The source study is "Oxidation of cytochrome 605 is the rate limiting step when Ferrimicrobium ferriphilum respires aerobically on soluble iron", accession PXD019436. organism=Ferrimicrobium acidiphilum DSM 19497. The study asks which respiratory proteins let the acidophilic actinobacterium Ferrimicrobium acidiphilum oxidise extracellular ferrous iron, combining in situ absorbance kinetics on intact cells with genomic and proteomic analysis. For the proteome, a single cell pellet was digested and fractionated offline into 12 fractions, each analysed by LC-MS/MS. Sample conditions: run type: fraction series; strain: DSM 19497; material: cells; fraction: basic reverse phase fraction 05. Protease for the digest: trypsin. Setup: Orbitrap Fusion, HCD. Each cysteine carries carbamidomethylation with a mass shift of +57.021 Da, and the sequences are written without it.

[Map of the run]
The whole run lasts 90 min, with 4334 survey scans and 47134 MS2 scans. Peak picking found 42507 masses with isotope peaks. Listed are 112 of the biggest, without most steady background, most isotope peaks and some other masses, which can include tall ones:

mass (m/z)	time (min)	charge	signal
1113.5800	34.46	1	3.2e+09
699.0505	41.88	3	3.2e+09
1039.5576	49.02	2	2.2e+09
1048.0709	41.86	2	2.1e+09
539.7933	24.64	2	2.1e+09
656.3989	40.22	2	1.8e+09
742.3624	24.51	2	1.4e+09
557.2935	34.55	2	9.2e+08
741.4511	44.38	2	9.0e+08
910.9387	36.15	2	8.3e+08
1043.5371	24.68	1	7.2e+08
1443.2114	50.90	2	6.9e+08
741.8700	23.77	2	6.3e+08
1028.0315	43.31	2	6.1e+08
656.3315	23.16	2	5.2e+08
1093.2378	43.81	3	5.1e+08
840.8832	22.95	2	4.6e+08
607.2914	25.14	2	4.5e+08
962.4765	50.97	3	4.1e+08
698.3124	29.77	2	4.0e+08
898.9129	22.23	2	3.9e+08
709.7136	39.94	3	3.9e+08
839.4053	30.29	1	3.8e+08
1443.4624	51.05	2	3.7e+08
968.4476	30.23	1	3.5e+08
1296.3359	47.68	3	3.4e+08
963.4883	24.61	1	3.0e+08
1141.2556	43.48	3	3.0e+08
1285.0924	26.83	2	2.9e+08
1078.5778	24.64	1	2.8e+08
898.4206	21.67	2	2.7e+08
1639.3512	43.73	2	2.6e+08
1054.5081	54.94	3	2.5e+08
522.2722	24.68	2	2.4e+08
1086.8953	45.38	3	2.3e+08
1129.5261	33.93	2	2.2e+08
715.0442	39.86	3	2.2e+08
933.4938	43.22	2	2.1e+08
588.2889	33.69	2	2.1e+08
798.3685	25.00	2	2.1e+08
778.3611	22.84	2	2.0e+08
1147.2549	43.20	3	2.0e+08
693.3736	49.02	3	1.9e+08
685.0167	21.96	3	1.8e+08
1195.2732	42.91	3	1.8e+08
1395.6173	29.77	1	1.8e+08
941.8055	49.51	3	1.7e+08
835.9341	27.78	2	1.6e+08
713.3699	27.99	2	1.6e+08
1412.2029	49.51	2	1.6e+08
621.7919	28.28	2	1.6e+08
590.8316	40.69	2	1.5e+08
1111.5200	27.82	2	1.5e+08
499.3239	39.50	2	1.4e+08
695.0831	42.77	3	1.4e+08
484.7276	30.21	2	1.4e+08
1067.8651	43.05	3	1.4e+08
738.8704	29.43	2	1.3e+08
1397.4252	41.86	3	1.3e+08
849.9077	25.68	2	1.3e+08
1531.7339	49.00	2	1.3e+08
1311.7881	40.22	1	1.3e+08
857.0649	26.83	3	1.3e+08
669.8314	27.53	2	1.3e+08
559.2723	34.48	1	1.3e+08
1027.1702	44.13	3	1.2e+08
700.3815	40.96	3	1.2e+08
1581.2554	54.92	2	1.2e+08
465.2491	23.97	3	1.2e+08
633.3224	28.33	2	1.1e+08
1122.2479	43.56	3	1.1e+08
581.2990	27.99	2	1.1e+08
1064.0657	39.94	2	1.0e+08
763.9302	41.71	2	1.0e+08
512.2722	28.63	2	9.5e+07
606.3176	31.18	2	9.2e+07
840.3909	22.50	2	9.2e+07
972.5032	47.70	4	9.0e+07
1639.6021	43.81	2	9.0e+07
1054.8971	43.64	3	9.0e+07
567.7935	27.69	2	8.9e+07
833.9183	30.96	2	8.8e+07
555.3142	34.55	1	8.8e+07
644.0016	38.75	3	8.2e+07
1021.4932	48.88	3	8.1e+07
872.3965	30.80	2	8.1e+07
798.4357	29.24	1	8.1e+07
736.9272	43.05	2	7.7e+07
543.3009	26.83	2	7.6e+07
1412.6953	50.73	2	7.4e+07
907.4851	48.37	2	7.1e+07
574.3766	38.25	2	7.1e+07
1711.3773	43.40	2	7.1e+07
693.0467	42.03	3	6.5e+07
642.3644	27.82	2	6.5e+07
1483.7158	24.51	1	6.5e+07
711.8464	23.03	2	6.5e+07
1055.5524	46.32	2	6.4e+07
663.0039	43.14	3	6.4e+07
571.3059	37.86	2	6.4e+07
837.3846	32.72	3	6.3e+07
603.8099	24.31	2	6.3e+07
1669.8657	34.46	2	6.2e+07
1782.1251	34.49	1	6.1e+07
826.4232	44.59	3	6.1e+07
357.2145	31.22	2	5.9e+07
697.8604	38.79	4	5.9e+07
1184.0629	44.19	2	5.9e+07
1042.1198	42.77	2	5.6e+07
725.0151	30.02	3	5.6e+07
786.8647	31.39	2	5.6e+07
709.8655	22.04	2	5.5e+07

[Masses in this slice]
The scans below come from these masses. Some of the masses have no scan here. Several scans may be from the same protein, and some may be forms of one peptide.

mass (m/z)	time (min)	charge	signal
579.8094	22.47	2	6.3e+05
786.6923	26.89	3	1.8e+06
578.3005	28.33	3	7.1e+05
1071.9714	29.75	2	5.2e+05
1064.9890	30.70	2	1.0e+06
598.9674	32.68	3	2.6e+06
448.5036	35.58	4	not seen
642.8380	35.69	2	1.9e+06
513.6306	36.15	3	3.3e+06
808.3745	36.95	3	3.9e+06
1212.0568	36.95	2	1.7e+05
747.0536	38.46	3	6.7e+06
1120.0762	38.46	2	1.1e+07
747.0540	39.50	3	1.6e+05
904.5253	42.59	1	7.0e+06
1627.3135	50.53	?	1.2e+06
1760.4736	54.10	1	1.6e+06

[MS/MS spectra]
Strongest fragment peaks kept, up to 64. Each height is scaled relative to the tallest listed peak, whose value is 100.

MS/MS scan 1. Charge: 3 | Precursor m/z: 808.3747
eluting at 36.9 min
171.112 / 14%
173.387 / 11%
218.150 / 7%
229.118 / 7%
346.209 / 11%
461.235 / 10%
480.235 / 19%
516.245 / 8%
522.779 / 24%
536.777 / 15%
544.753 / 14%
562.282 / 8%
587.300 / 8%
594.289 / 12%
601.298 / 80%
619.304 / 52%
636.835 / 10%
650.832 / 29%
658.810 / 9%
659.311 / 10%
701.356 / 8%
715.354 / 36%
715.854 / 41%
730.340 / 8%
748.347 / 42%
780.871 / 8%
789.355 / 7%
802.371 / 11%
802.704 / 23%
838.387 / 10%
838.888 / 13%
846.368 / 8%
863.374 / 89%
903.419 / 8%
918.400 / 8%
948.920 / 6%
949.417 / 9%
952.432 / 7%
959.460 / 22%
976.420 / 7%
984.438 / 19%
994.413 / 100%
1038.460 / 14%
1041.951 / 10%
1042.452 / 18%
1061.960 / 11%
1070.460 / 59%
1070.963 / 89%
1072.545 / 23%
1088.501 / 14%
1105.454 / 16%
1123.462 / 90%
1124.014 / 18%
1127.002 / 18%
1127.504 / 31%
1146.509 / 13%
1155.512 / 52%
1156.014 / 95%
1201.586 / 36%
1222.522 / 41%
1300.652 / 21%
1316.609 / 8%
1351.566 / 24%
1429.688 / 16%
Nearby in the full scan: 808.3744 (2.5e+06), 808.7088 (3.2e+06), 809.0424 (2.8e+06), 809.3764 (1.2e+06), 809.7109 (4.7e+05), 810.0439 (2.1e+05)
Matched peaks: y2 = 218.150 | y3 = 346.209 | y4 = 461.235 | y5 = 562.282 | y6 = 619.304 | y7 = 748.347 | y8 = 863.374 | y9 = 994.413 | y10 = 1123.462 | y11 = 1222.522 | y12 = 1351.566 | y16^2 = 948.920 | y17^2 = 984.438 | y18^2 = 1041.951 | y19^2 = 1070.460 | y20^2 = 1127.002 | y21^2 = 1155.512 | b2 = 171.112 | b9 = 959.460 | b9^2 = 480.235 | b10 = 1072.545 | b10^2 = 536.777 | b11 = 1201.586 | b11^2 = 601.298 | b12 = 1300.652 | b12^2 = 650.832 | b13 = 1429.688 | b13^2 = 715.354 | b14^2 = 780.871 | b15^2 = 838.387 | y7-H2O = 730.340 | y10-H2O = 1105.454 | y17-CH4SO^2 = 952.432 | y19-CH4SO^2 = 1038.460 | y21-H2O^2 = 1146.509 | p-H2O^3 = 802.371 | p-NH3^3 = 802.704 | EV internal = 229.118 | b13^2+i = 715.854 | b15^2+i = 838.888 | y16^2+i = 949.417 | y18^2+i = 1042.452 | y19^2+i = 1070.963 | y20^2+i = 1127.504 | y21^2+i = 1156.014
Candidates, best first:
- IGLGDAM(+15.99)REIEVEMDEGTDQAK (very high, 99%)
Source protein: ATP-binding protein (FEAC_18530, A0A0D8FTV0)

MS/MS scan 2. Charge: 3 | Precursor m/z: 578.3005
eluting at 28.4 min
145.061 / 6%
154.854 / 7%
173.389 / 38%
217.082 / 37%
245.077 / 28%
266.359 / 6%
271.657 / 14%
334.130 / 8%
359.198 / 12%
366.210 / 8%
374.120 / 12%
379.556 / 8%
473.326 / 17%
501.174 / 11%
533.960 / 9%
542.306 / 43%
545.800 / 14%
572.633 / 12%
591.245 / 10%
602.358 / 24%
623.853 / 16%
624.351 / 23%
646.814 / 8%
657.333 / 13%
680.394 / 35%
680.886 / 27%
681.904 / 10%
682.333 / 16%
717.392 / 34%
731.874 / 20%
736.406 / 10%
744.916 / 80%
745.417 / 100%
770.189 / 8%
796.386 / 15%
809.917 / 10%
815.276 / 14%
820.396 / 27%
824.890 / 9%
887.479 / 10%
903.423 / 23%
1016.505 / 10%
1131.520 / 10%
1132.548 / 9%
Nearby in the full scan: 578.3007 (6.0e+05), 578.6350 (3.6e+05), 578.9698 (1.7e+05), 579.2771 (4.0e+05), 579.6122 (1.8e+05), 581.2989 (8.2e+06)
Matched peaks: y4 = 473.326 | y5 = 602.358 | y6 = 717.392 | y6^2 = 359.198 | y9^2 = 545.800 | y10^2 = 623.853 | y11^2 = 680.394 | y12^2 = 744.916 | b2 = 245.077 | b3 = 374.120 | b7 = 903.423 | b8 = 1016.505 | b9 = 1131.520 | y12-NH3^2 = 736.406 | a2 = 217.082 | p-NH3^3 = 572.633 | y10^2+i = 624.351 | y12^2+i = 745.417
Candidates, best first:
- DEELRPYLDQ(+0.98)AVRK (very high, 98%)
Source protein: Trigger factor (tig, A0A0D8FY46)

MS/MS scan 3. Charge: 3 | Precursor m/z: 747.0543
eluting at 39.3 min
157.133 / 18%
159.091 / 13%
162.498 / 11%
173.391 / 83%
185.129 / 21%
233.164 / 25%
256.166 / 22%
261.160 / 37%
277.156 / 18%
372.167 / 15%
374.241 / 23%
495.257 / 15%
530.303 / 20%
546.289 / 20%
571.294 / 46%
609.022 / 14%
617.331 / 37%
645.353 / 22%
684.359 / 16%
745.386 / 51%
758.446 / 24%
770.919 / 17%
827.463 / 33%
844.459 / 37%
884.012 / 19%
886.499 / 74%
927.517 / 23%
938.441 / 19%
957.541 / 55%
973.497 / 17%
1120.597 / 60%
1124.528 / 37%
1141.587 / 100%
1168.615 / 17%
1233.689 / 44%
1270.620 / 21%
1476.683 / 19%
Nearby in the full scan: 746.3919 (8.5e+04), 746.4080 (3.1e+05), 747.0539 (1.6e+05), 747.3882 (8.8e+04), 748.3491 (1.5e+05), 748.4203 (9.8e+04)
Matched peaks: y4 = 546.289 | y5 = 617.331 | y6 = 745.386 | y7 = 844.459 | y8 = 973.497 | y10 = 1141.587 | y10^2 = 571.294 | y11 = 1270.620 | b2 = 185.129 | b3 = 256.166 | b7 = 684.359 | a2 = 157.133
Candidates, best first:
- AIAIDEAVSVEPAEVQAEIER (very high, 99%)
Source protein: Trigger factor (tig, A0A0D8FY46)
Probably co-isolated: FLLYAGAIAEAGAVK, 2+, precursor 747.42. Ions: b2 = 261.160 | y4 = 374.241 | y8 = 758.446 | y10 = 886.499 | y11 = 957.541 | y12 = 1120.597 | y13 = 1233.689

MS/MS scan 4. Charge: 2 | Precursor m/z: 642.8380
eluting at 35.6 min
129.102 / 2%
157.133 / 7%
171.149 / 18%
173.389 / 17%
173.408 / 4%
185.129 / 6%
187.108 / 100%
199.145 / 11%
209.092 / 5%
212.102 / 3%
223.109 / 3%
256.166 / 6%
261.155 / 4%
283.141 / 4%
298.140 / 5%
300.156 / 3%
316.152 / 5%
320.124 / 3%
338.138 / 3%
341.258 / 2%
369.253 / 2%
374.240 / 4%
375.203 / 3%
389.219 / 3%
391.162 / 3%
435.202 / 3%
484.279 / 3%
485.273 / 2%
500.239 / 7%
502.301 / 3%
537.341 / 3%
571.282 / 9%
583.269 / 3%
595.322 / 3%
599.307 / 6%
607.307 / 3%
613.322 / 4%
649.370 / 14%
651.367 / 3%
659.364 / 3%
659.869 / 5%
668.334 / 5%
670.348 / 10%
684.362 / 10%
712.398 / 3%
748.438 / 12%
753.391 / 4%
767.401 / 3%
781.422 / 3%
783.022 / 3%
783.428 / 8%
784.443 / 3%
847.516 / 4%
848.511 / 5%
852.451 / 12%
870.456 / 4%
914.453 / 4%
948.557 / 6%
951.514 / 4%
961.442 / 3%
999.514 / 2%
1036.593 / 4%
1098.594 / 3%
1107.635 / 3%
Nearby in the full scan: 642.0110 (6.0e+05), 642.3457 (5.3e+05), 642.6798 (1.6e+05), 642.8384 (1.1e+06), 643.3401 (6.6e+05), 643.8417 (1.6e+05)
Relative to scan 3, this peptide measures about 954.48 Da lighter. The peaks in common include scan 3's b2, b3 and b7. Shifted by that mass: scan 3's y10 to 187.108 (y2 here).
Matched peaks: y2 = 187.108 | y3 = 316.152 | b2 = 185.129 | b3 = 256.166 | b4 = 369.253 | b5 = 484.279 | b6 = 613.322 | b7 = 684.362 | b8 = 783.428 | b9 = 870.456 | y3-H2O = 298.140 | b9-H2O = 852.451 | b10-H2O = 951.514 | a2 = 157.133 | a4 = 341.258 | AID internal = 300.156
Candidates, best first:
- AIAIDEAVSVEPA (very high, 99%)
Source protein: Trigger factor (tig, A0A0D8FY46)

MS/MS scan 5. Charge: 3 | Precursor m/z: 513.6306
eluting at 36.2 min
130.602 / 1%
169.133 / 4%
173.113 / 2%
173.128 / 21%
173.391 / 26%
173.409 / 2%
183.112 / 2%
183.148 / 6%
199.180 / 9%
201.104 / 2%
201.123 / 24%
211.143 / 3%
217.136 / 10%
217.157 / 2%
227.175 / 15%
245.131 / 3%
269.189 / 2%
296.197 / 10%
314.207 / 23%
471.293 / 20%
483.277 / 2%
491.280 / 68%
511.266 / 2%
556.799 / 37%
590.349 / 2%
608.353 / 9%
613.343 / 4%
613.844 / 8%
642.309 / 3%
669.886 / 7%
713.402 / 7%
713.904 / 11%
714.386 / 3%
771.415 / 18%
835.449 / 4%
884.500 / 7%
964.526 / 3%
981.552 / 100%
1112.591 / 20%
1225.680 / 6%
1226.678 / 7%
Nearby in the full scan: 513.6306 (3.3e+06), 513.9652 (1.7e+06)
Matched peaks: y2^2 = 130.602 | y4 = 471.293 | y5 = 608.353 | y6 = 771.415 | y7 = 884.500 | y8 = 981.552 | y8^2 = 491.280 | y9 = 1112.591 | y9^2 = 556.799 | y10 = 1225.680 | y10^2 = 613.343 | y11^2 = 669.886 | y12^2 = 713.402 | b2 = 201.123 | b3 = 314.207 | y8-NH3 = 964.526 | b2-H2O = 183.112 | b3-H2O = 296.197 | a2 = 173.128 | PI-CO internal = 183.148 | II-CO internal = 199.180 | PI internal = 211.143 | IM-CO internal = 217.136 | II internal = 227.175 | IM internal = 245.131 | PIYH internal = 511.266 | y12^2+i = 713.904 | y10+i = 1226.678
Candidates, best first:
- ISIIMPIYHPNLK (very high, 99%)
Source protein: Putative glycosyltransferase EpsE (epsE2, A0A0D8FY87)

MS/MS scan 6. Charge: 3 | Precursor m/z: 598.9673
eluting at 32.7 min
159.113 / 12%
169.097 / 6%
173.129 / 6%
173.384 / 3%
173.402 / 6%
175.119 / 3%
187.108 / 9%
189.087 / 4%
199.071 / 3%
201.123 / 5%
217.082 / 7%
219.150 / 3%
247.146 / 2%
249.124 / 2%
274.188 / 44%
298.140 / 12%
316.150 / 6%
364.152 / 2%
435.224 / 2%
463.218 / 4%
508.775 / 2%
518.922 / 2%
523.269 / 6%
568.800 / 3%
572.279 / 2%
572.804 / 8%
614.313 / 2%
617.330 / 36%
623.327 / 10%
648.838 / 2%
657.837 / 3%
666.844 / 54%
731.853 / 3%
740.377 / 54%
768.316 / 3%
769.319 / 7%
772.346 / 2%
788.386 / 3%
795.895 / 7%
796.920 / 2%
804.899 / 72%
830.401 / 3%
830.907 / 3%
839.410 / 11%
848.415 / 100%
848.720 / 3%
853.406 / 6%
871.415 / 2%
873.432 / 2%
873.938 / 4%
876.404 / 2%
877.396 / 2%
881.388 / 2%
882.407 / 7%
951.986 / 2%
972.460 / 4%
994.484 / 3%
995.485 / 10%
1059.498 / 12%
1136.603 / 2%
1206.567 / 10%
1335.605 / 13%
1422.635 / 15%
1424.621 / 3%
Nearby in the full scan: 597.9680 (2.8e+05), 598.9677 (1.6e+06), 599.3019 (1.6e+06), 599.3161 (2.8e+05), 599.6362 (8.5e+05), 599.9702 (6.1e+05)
Matched peaks: y1 = 175.119 | y2 = 274.188 | y8^2 = 523.269 | y9^2 = 572.804 | y10^2 = 623.327 | y11^2 = 666.844 | y12^2 = 740.377 | y13^2 = 804.899 | y14^2 = 848.415 | b2 = 187.108 | b3 = 316.150 | b4 = 463.218 | y11-H2O^2 = 657.837 | y13-H2O^2 = 795.895 | y14-H2O^2 = 839.410 | b2-H2O = 169.097 | b3-H2O = 298.140 | a2 = 159.113 | a4 = 435.224 | TV-CO internal = 173.129 | ST internal = 189.087 | SE-H2O internal = 199.071 | TV internal = 201.123 | SE internal = 217.082 | SEF internal = 364.152
Candidates, best first:
- VSEFSTVEELREDVR (very high, 99%)
Source protein: Trigger factor (tig, A0A0D8FY46)

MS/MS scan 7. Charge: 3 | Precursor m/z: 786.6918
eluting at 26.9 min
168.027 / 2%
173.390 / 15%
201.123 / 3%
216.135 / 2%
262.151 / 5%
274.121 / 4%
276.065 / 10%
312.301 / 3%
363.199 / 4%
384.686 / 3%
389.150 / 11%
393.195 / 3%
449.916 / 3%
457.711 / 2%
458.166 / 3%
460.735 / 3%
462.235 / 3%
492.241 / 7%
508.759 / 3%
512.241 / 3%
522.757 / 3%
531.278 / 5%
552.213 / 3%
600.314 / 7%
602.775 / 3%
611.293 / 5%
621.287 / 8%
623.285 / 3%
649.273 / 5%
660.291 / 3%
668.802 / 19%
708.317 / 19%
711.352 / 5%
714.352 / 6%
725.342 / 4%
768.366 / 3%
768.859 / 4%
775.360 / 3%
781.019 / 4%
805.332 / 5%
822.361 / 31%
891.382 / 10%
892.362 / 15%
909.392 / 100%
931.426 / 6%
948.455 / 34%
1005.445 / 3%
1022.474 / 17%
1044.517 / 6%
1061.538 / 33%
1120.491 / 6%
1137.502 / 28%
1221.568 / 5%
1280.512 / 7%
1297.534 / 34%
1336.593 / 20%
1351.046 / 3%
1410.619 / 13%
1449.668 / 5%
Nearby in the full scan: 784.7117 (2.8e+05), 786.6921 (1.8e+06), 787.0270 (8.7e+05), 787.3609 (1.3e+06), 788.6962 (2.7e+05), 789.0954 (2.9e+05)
Matched peaks: y2 = 262.151 | y3 = 363.199 | y4 = 492.241 | y5 = 621.287 | y6 = 708.317 | y7 = 822.361 | y8 = 909.392 | y9 = 1022.474 | y10 = 1137.502 | y11 = 1297.534 | y11^2 = 649.273 | y12 = 1410.619 | b2 = 216.135 | b6 = 600.314 | b7 = 714.352 | b8^2 = 393.195 | b9 = 948.455 | b10 = 1061.538 | b10^2 = 531.278 | b11 = 1221.568 | b11^2 = 611.293 | b12 = 1336.593 | b12^2 = 668.802 | b13 = 1449.668 | b13^2 = 725.342 | b14^2 = 768.859 | y7-NH3 = 805.332 | y8-H2O = 891.382 | y8-NH3 = 892.362 | y9-NH3 = 1005.445 | y11-NH3 = 1280.512 | b5-NH3 = 512.241 | b8-NH3 = 768.366 | b8-NH3^2 = 384.686 | b9-NH3 = 931.426 | b10-NH3 = 1044.517 | b10-NH3^2 = 522.757 | b11-NH3^2 = 602.775 | b12-NH3^2 = 660.291 | p-NH3^3 = 781.019 | IS internal = 201.123 | LC internal = 274.121 | CD internal = 276.065 | LCD internal = 389.150 | NAYL internal = 462.235 | YLCD internal = 552.213
Candidates, best first:
- SKGQQANAYLCDISNSEETSR (very high, 98%)
Source protein: 3-oxoacyl-[acyl-carrier-protein] reductase FabG (fabG2, A0A0D8FW55)

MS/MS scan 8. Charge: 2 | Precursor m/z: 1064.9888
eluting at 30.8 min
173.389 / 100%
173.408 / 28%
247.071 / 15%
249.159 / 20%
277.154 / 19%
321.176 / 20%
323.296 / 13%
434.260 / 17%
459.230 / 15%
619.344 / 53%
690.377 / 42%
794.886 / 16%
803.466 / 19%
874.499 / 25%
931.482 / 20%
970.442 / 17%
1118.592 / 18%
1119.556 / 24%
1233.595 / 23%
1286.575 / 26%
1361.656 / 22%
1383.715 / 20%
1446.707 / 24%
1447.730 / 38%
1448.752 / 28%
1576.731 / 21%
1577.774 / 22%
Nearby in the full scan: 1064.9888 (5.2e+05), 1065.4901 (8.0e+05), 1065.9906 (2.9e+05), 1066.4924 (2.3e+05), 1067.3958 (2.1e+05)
Matched peaks: y3 = 321.176 | y4 = 434.260 | y6 = 619.344 | y7 = 690.377 | y8 = 803.466 | y9 = 874.499 | y12 = 1233.595 | y13 = 1361.656 | y15 = 1576.731 | b2 = 277.154 | a2 = 249.159
Candidates, best first:
- YLEM(+15.99)SQQDEN(+0.98)ALAGQLSSK (high, 90%)
Source protein: Trigger factor (tig, A0A0D8FY46)

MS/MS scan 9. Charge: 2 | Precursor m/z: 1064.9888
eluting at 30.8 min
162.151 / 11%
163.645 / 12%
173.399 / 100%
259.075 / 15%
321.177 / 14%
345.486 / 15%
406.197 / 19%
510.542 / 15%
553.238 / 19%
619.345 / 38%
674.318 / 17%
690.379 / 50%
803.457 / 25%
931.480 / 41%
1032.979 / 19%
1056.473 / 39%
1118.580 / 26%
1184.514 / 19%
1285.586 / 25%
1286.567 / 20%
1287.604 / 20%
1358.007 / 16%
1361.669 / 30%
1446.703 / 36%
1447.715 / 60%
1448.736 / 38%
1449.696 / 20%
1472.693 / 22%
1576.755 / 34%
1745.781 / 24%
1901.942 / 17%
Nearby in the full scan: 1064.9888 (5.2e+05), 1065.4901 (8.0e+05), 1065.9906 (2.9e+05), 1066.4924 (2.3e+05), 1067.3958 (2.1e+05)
The same precursor as scan 8 and at about the same time. The peaks in common include scan 8's y3, y6, y7, y8, y13 and y15.
Matched peaks: y3 = 321.177 | y6 = 619.345 | y7 = 690.379 | y8 = 803.457 | y11 = 1118.580 | y13 = 1361.669 | y15 = 1576.755 | b3 = 406.197 | b4 = 553.238 | y14-NH3 = 1472.693 | p-NH3^2 = 1056.473
Candidates, best first:
- YLEM(+15.99)SQQDEN(+0.98)ALAGQLSSK (moderate, 75%)
- YLEM(+15.99)SQQ(+0.98)DENALAGQLSSK (very low, 10%)
Source protein: Trigger factor (tig, A0A0D8FY46)

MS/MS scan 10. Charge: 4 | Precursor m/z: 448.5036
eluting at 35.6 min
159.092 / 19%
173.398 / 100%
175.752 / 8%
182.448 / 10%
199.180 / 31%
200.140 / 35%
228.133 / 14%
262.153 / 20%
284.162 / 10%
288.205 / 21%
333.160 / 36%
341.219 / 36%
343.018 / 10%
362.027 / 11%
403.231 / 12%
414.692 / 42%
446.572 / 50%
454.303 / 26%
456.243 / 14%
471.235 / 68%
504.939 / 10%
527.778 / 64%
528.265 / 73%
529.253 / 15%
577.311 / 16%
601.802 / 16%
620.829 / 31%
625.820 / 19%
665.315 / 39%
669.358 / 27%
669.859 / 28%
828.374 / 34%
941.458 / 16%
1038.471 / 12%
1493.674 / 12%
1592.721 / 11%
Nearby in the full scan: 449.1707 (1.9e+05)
Matched peaks: y2 = 262.153 | y5 = 665.315 | y5^2 = 333.160 | y6 = 828.374 | y6^2 = 414.692 | y7 = 941.458 | y7^2 = 471.235 | y8^2 = 527.778 | y9^2 = 577.311 | y10^2 = 620.829 | y11^2 = 669.358 | y11^3 = 446.572 | b2 = 228.133 | b3 = 341.219 | b4 = 454.303 | a2 = 200.140 | PSV internal = 284.162 | y11^2+i = 669.859
Candidates, best first:
- NLLIPSVLLYHHESR (very high, 99%)
Source protein: Putative glycosyltransferase EpsE (epsE2, A0A0D8FY87)

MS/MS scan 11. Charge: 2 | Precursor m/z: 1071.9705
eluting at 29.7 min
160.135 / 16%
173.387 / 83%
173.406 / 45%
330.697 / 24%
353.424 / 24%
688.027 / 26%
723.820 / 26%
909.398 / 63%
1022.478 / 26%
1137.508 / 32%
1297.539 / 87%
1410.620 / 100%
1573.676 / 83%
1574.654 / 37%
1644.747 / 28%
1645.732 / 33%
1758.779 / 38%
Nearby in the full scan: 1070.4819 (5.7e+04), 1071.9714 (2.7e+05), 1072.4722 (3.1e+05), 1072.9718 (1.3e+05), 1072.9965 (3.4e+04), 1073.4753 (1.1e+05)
Against scan 7, this peptide measures about 215.13 Da lighter. Shared peaks include scan 7's y8, y9, y10, y11 and y12.
Matched peaks: y8 = 909.398 | y9 = 1022.478 | y10 = 1137.508 | y11 = 1297.539 | y12 = 1410.620 | y13 = 1573.676 | y14 = 1644.747 | y15 = 1758.779
Candidates, best first:
- GQQANAYLCDISNSEETSR (high, 90%)
Source protein: 3-oxoacyl-[acyl-carrier-protein] reductase FabG (fabG2, A0A0D8FW55)

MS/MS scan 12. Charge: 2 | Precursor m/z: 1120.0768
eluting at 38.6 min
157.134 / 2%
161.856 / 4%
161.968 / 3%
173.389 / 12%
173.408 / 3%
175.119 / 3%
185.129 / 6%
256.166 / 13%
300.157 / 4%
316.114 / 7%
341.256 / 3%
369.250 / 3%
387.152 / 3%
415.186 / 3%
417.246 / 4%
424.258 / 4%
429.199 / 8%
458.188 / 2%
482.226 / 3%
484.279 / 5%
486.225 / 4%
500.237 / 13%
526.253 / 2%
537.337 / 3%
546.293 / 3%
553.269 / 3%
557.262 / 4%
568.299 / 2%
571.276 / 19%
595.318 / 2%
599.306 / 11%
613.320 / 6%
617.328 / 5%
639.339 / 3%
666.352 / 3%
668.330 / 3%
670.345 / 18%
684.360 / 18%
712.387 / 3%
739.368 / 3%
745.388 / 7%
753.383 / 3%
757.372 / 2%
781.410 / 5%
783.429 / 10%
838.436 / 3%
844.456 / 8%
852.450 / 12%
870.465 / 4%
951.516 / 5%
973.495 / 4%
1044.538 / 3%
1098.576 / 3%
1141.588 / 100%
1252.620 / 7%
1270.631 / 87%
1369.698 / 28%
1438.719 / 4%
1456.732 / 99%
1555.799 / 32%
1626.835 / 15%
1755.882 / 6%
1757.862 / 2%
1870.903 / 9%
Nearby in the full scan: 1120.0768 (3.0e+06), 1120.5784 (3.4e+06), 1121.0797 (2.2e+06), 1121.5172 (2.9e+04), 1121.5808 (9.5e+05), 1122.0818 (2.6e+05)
Same neutral mass as scan 3, at another charge. Recurring here: scan 3's b7, y4, y5, y6, y7, y8, y10 and y11.
Matched peaks: y1 = 175.119 | y3 = 417.246 | y4 = 546.293 | y5 = 617.328 | y6 = 745.388 | y7 = 844.456 | y8 = 973.495 | y9 = 1044.538 | y10 = 1141.588 | y11 = 1270.631 | y12 = 1369.698 | y13 = 1456.732 | y14 = 1555.799 | y15 = 1626.835 | y16 = 1755.882 | y17 = 1870.903 | b2 = 185.129 | b3 = 256.166 | b4 = 369.250 | b5 = 484.279 | b6 = 613.320 | b7 = 684.360 | b8 = 783.429 | b9 = 870.465 | b11 = 1098.576 | y11-H2O = 1252.620 | y13-H2O = 1438.719 | b7-H2O = 666.352 | b9-H2O = 852.450 | b10-H2O = 951.516 | a2 = 157.134 | a4 = 341.256 | AID internal = 300.157 | DEA internal = 316.114 | DEAV internal = 415.186 | AIDE internal = 429.199
Candidates, best first:
- AIAIDEAVSVEPAEVQAEIER (very high, 99%)
Source protein: Trigger factor (tig, A0A0D8FY46)

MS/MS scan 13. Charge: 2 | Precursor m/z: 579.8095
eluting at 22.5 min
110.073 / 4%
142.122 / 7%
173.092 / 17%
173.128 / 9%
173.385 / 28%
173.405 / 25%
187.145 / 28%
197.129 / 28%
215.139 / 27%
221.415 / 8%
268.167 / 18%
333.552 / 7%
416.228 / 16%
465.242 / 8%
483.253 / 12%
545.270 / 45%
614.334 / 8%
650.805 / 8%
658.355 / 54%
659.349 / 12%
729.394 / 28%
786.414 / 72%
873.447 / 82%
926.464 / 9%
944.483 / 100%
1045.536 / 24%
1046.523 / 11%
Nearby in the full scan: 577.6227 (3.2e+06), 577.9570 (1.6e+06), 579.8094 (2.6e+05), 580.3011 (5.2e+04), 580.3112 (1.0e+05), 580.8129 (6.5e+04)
Matched peaks: y2 = 173.092 | y4 = 416.228 | y5 = 545.270 | y6 = 658.355 | y7 = 729.394 | y8 = 786.414 | y9 = 873.447 | y10 = 944.483 | y11 = 1045.536 | b2 = 215.139 | b2-H2O = 197.129 | b3-H2O = 268.167 | a2 = 187.145
Candidates, best first:
- LTASGAIESRPG (very high, 99%)
Source protein: Trigger factor (tig, A0A0D8FY46)

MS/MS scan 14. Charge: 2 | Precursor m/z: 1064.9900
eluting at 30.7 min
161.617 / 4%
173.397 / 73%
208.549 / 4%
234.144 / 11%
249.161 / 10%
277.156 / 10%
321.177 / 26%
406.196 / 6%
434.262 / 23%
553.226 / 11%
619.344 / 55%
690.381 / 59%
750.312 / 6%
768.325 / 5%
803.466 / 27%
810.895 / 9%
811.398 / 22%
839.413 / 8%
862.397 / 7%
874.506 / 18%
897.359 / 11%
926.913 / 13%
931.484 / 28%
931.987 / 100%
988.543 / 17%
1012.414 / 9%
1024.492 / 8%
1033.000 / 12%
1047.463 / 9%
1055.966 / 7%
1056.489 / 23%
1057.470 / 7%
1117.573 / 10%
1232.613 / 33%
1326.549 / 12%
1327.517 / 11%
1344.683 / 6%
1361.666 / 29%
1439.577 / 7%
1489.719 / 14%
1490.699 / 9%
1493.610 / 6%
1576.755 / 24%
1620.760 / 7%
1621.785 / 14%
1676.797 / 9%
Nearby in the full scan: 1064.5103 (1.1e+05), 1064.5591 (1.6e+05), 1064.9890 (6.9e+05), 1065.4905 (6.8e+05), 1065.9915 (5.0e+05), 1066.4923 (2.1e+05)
Same precursor as scan 8 and at about the same time. A modification may sit on another residue here, which would move the fragments between the two sites. Shared peaks include that scan's y3, y4, y6, y7, y8, y9, y13 and y15.
Matched peaks: y2 = 234.144 | y3 = 321.177 | y4 = 434.262 | y6 = 619.344 | y7 = 690.381 | y8 = 803.466 | y9 = 874.506 | y10 = 988.543 | y11 = 1117.573 | y12 = 1232.613 | y13 = 1361.666 | y14 = 1489.719 | y15 = 1576.755 | y16^2 = 862.397 | y17^2 = 926.913 | b2 = 277.156 | b3 = 406.196 | b4 = 553.226 | b6 = 768.325 | b7 = 897.359 | b6-H2O = 750.312 | b13-NH3 = 1493.610 | a2 = 249.161 | p-NH3^2 = 1056.489
Candidates, best first:
- YLEM(+15.99)SQQ(+0.98)DENALAGQLSSK (very high, 99%)
Source protein: Trigger factor (tig, A0A0D8FY46)

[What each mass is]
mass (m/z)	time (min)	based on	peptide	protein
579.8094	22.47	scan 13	LTASGAIESRPG	tig
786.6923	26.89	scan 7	SKGQQANAYLCDISNSEETSR	fabG2
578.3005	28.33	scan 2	DEELRPYLDQ(+0.98)AVRK	tig
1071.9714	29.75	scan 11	GQQANAYLCDISNSEETSR	fabG2
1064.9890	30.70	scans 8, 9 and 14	YLEM(+15.99)SQQ(+0.98)DENALAGQLSSK	tig
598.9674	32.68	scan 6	VSEFSTVEELREDVR	tig
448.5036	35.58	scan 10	NLLIPSVLLYHHESR	epsE2
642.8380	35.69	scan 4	AIAIDEAVSVEPA	tig
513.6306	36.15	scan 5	ISIIMPIYHPNLK	epsE2
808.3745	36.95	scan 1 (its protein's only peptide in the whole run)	IGLGDAM(+15.99)REIEVEMDEGTDQAK	ATP-binding protein (A0A0D8FTV0) (rests on one peptide)
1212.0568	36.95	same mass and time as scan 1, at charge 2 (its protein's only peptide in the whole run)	IGLGDAM(+15.99)REIEVEMDEGTDQAK	ATP-binding protein (A0A0D8FTV0) (rests on one peptide)
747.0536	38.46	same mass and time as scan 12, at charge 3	AIAIDEAVSVEPAEVQAEIER	tig
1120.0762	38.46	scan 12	AIAIDEAVSVEPAEVQAEIER	tig
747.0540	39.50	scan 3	AIAIDEAVSVEPAEVQAEIER	tig
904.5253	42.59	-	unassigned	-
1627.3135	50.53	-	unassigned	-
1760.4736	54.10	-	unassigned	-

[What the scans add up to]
- Scans 2, 3, 4, 6, 8, 9, 12, 13 and 14: 6 peptides of Trigger factor (tig, A0A0D8FY46). These scans cover residues 22-35, 257-271, 333-351 and 364-396 of its 460 residues.
- Scans 5 and 10: 2 peptides of Putative glycosyltransferase EpsE (epsE2, A0A0D8FY87). These scans cover residues 195-207 and 658-672 of its 883 residues.
- Scans 7 and 11: 2 peptides of 3-oxoacyl-[acyl-carrier-protein] reductase FabG (fabG2, A0A0D8FW55). These scans cover residues 54-74 of its 265 residues.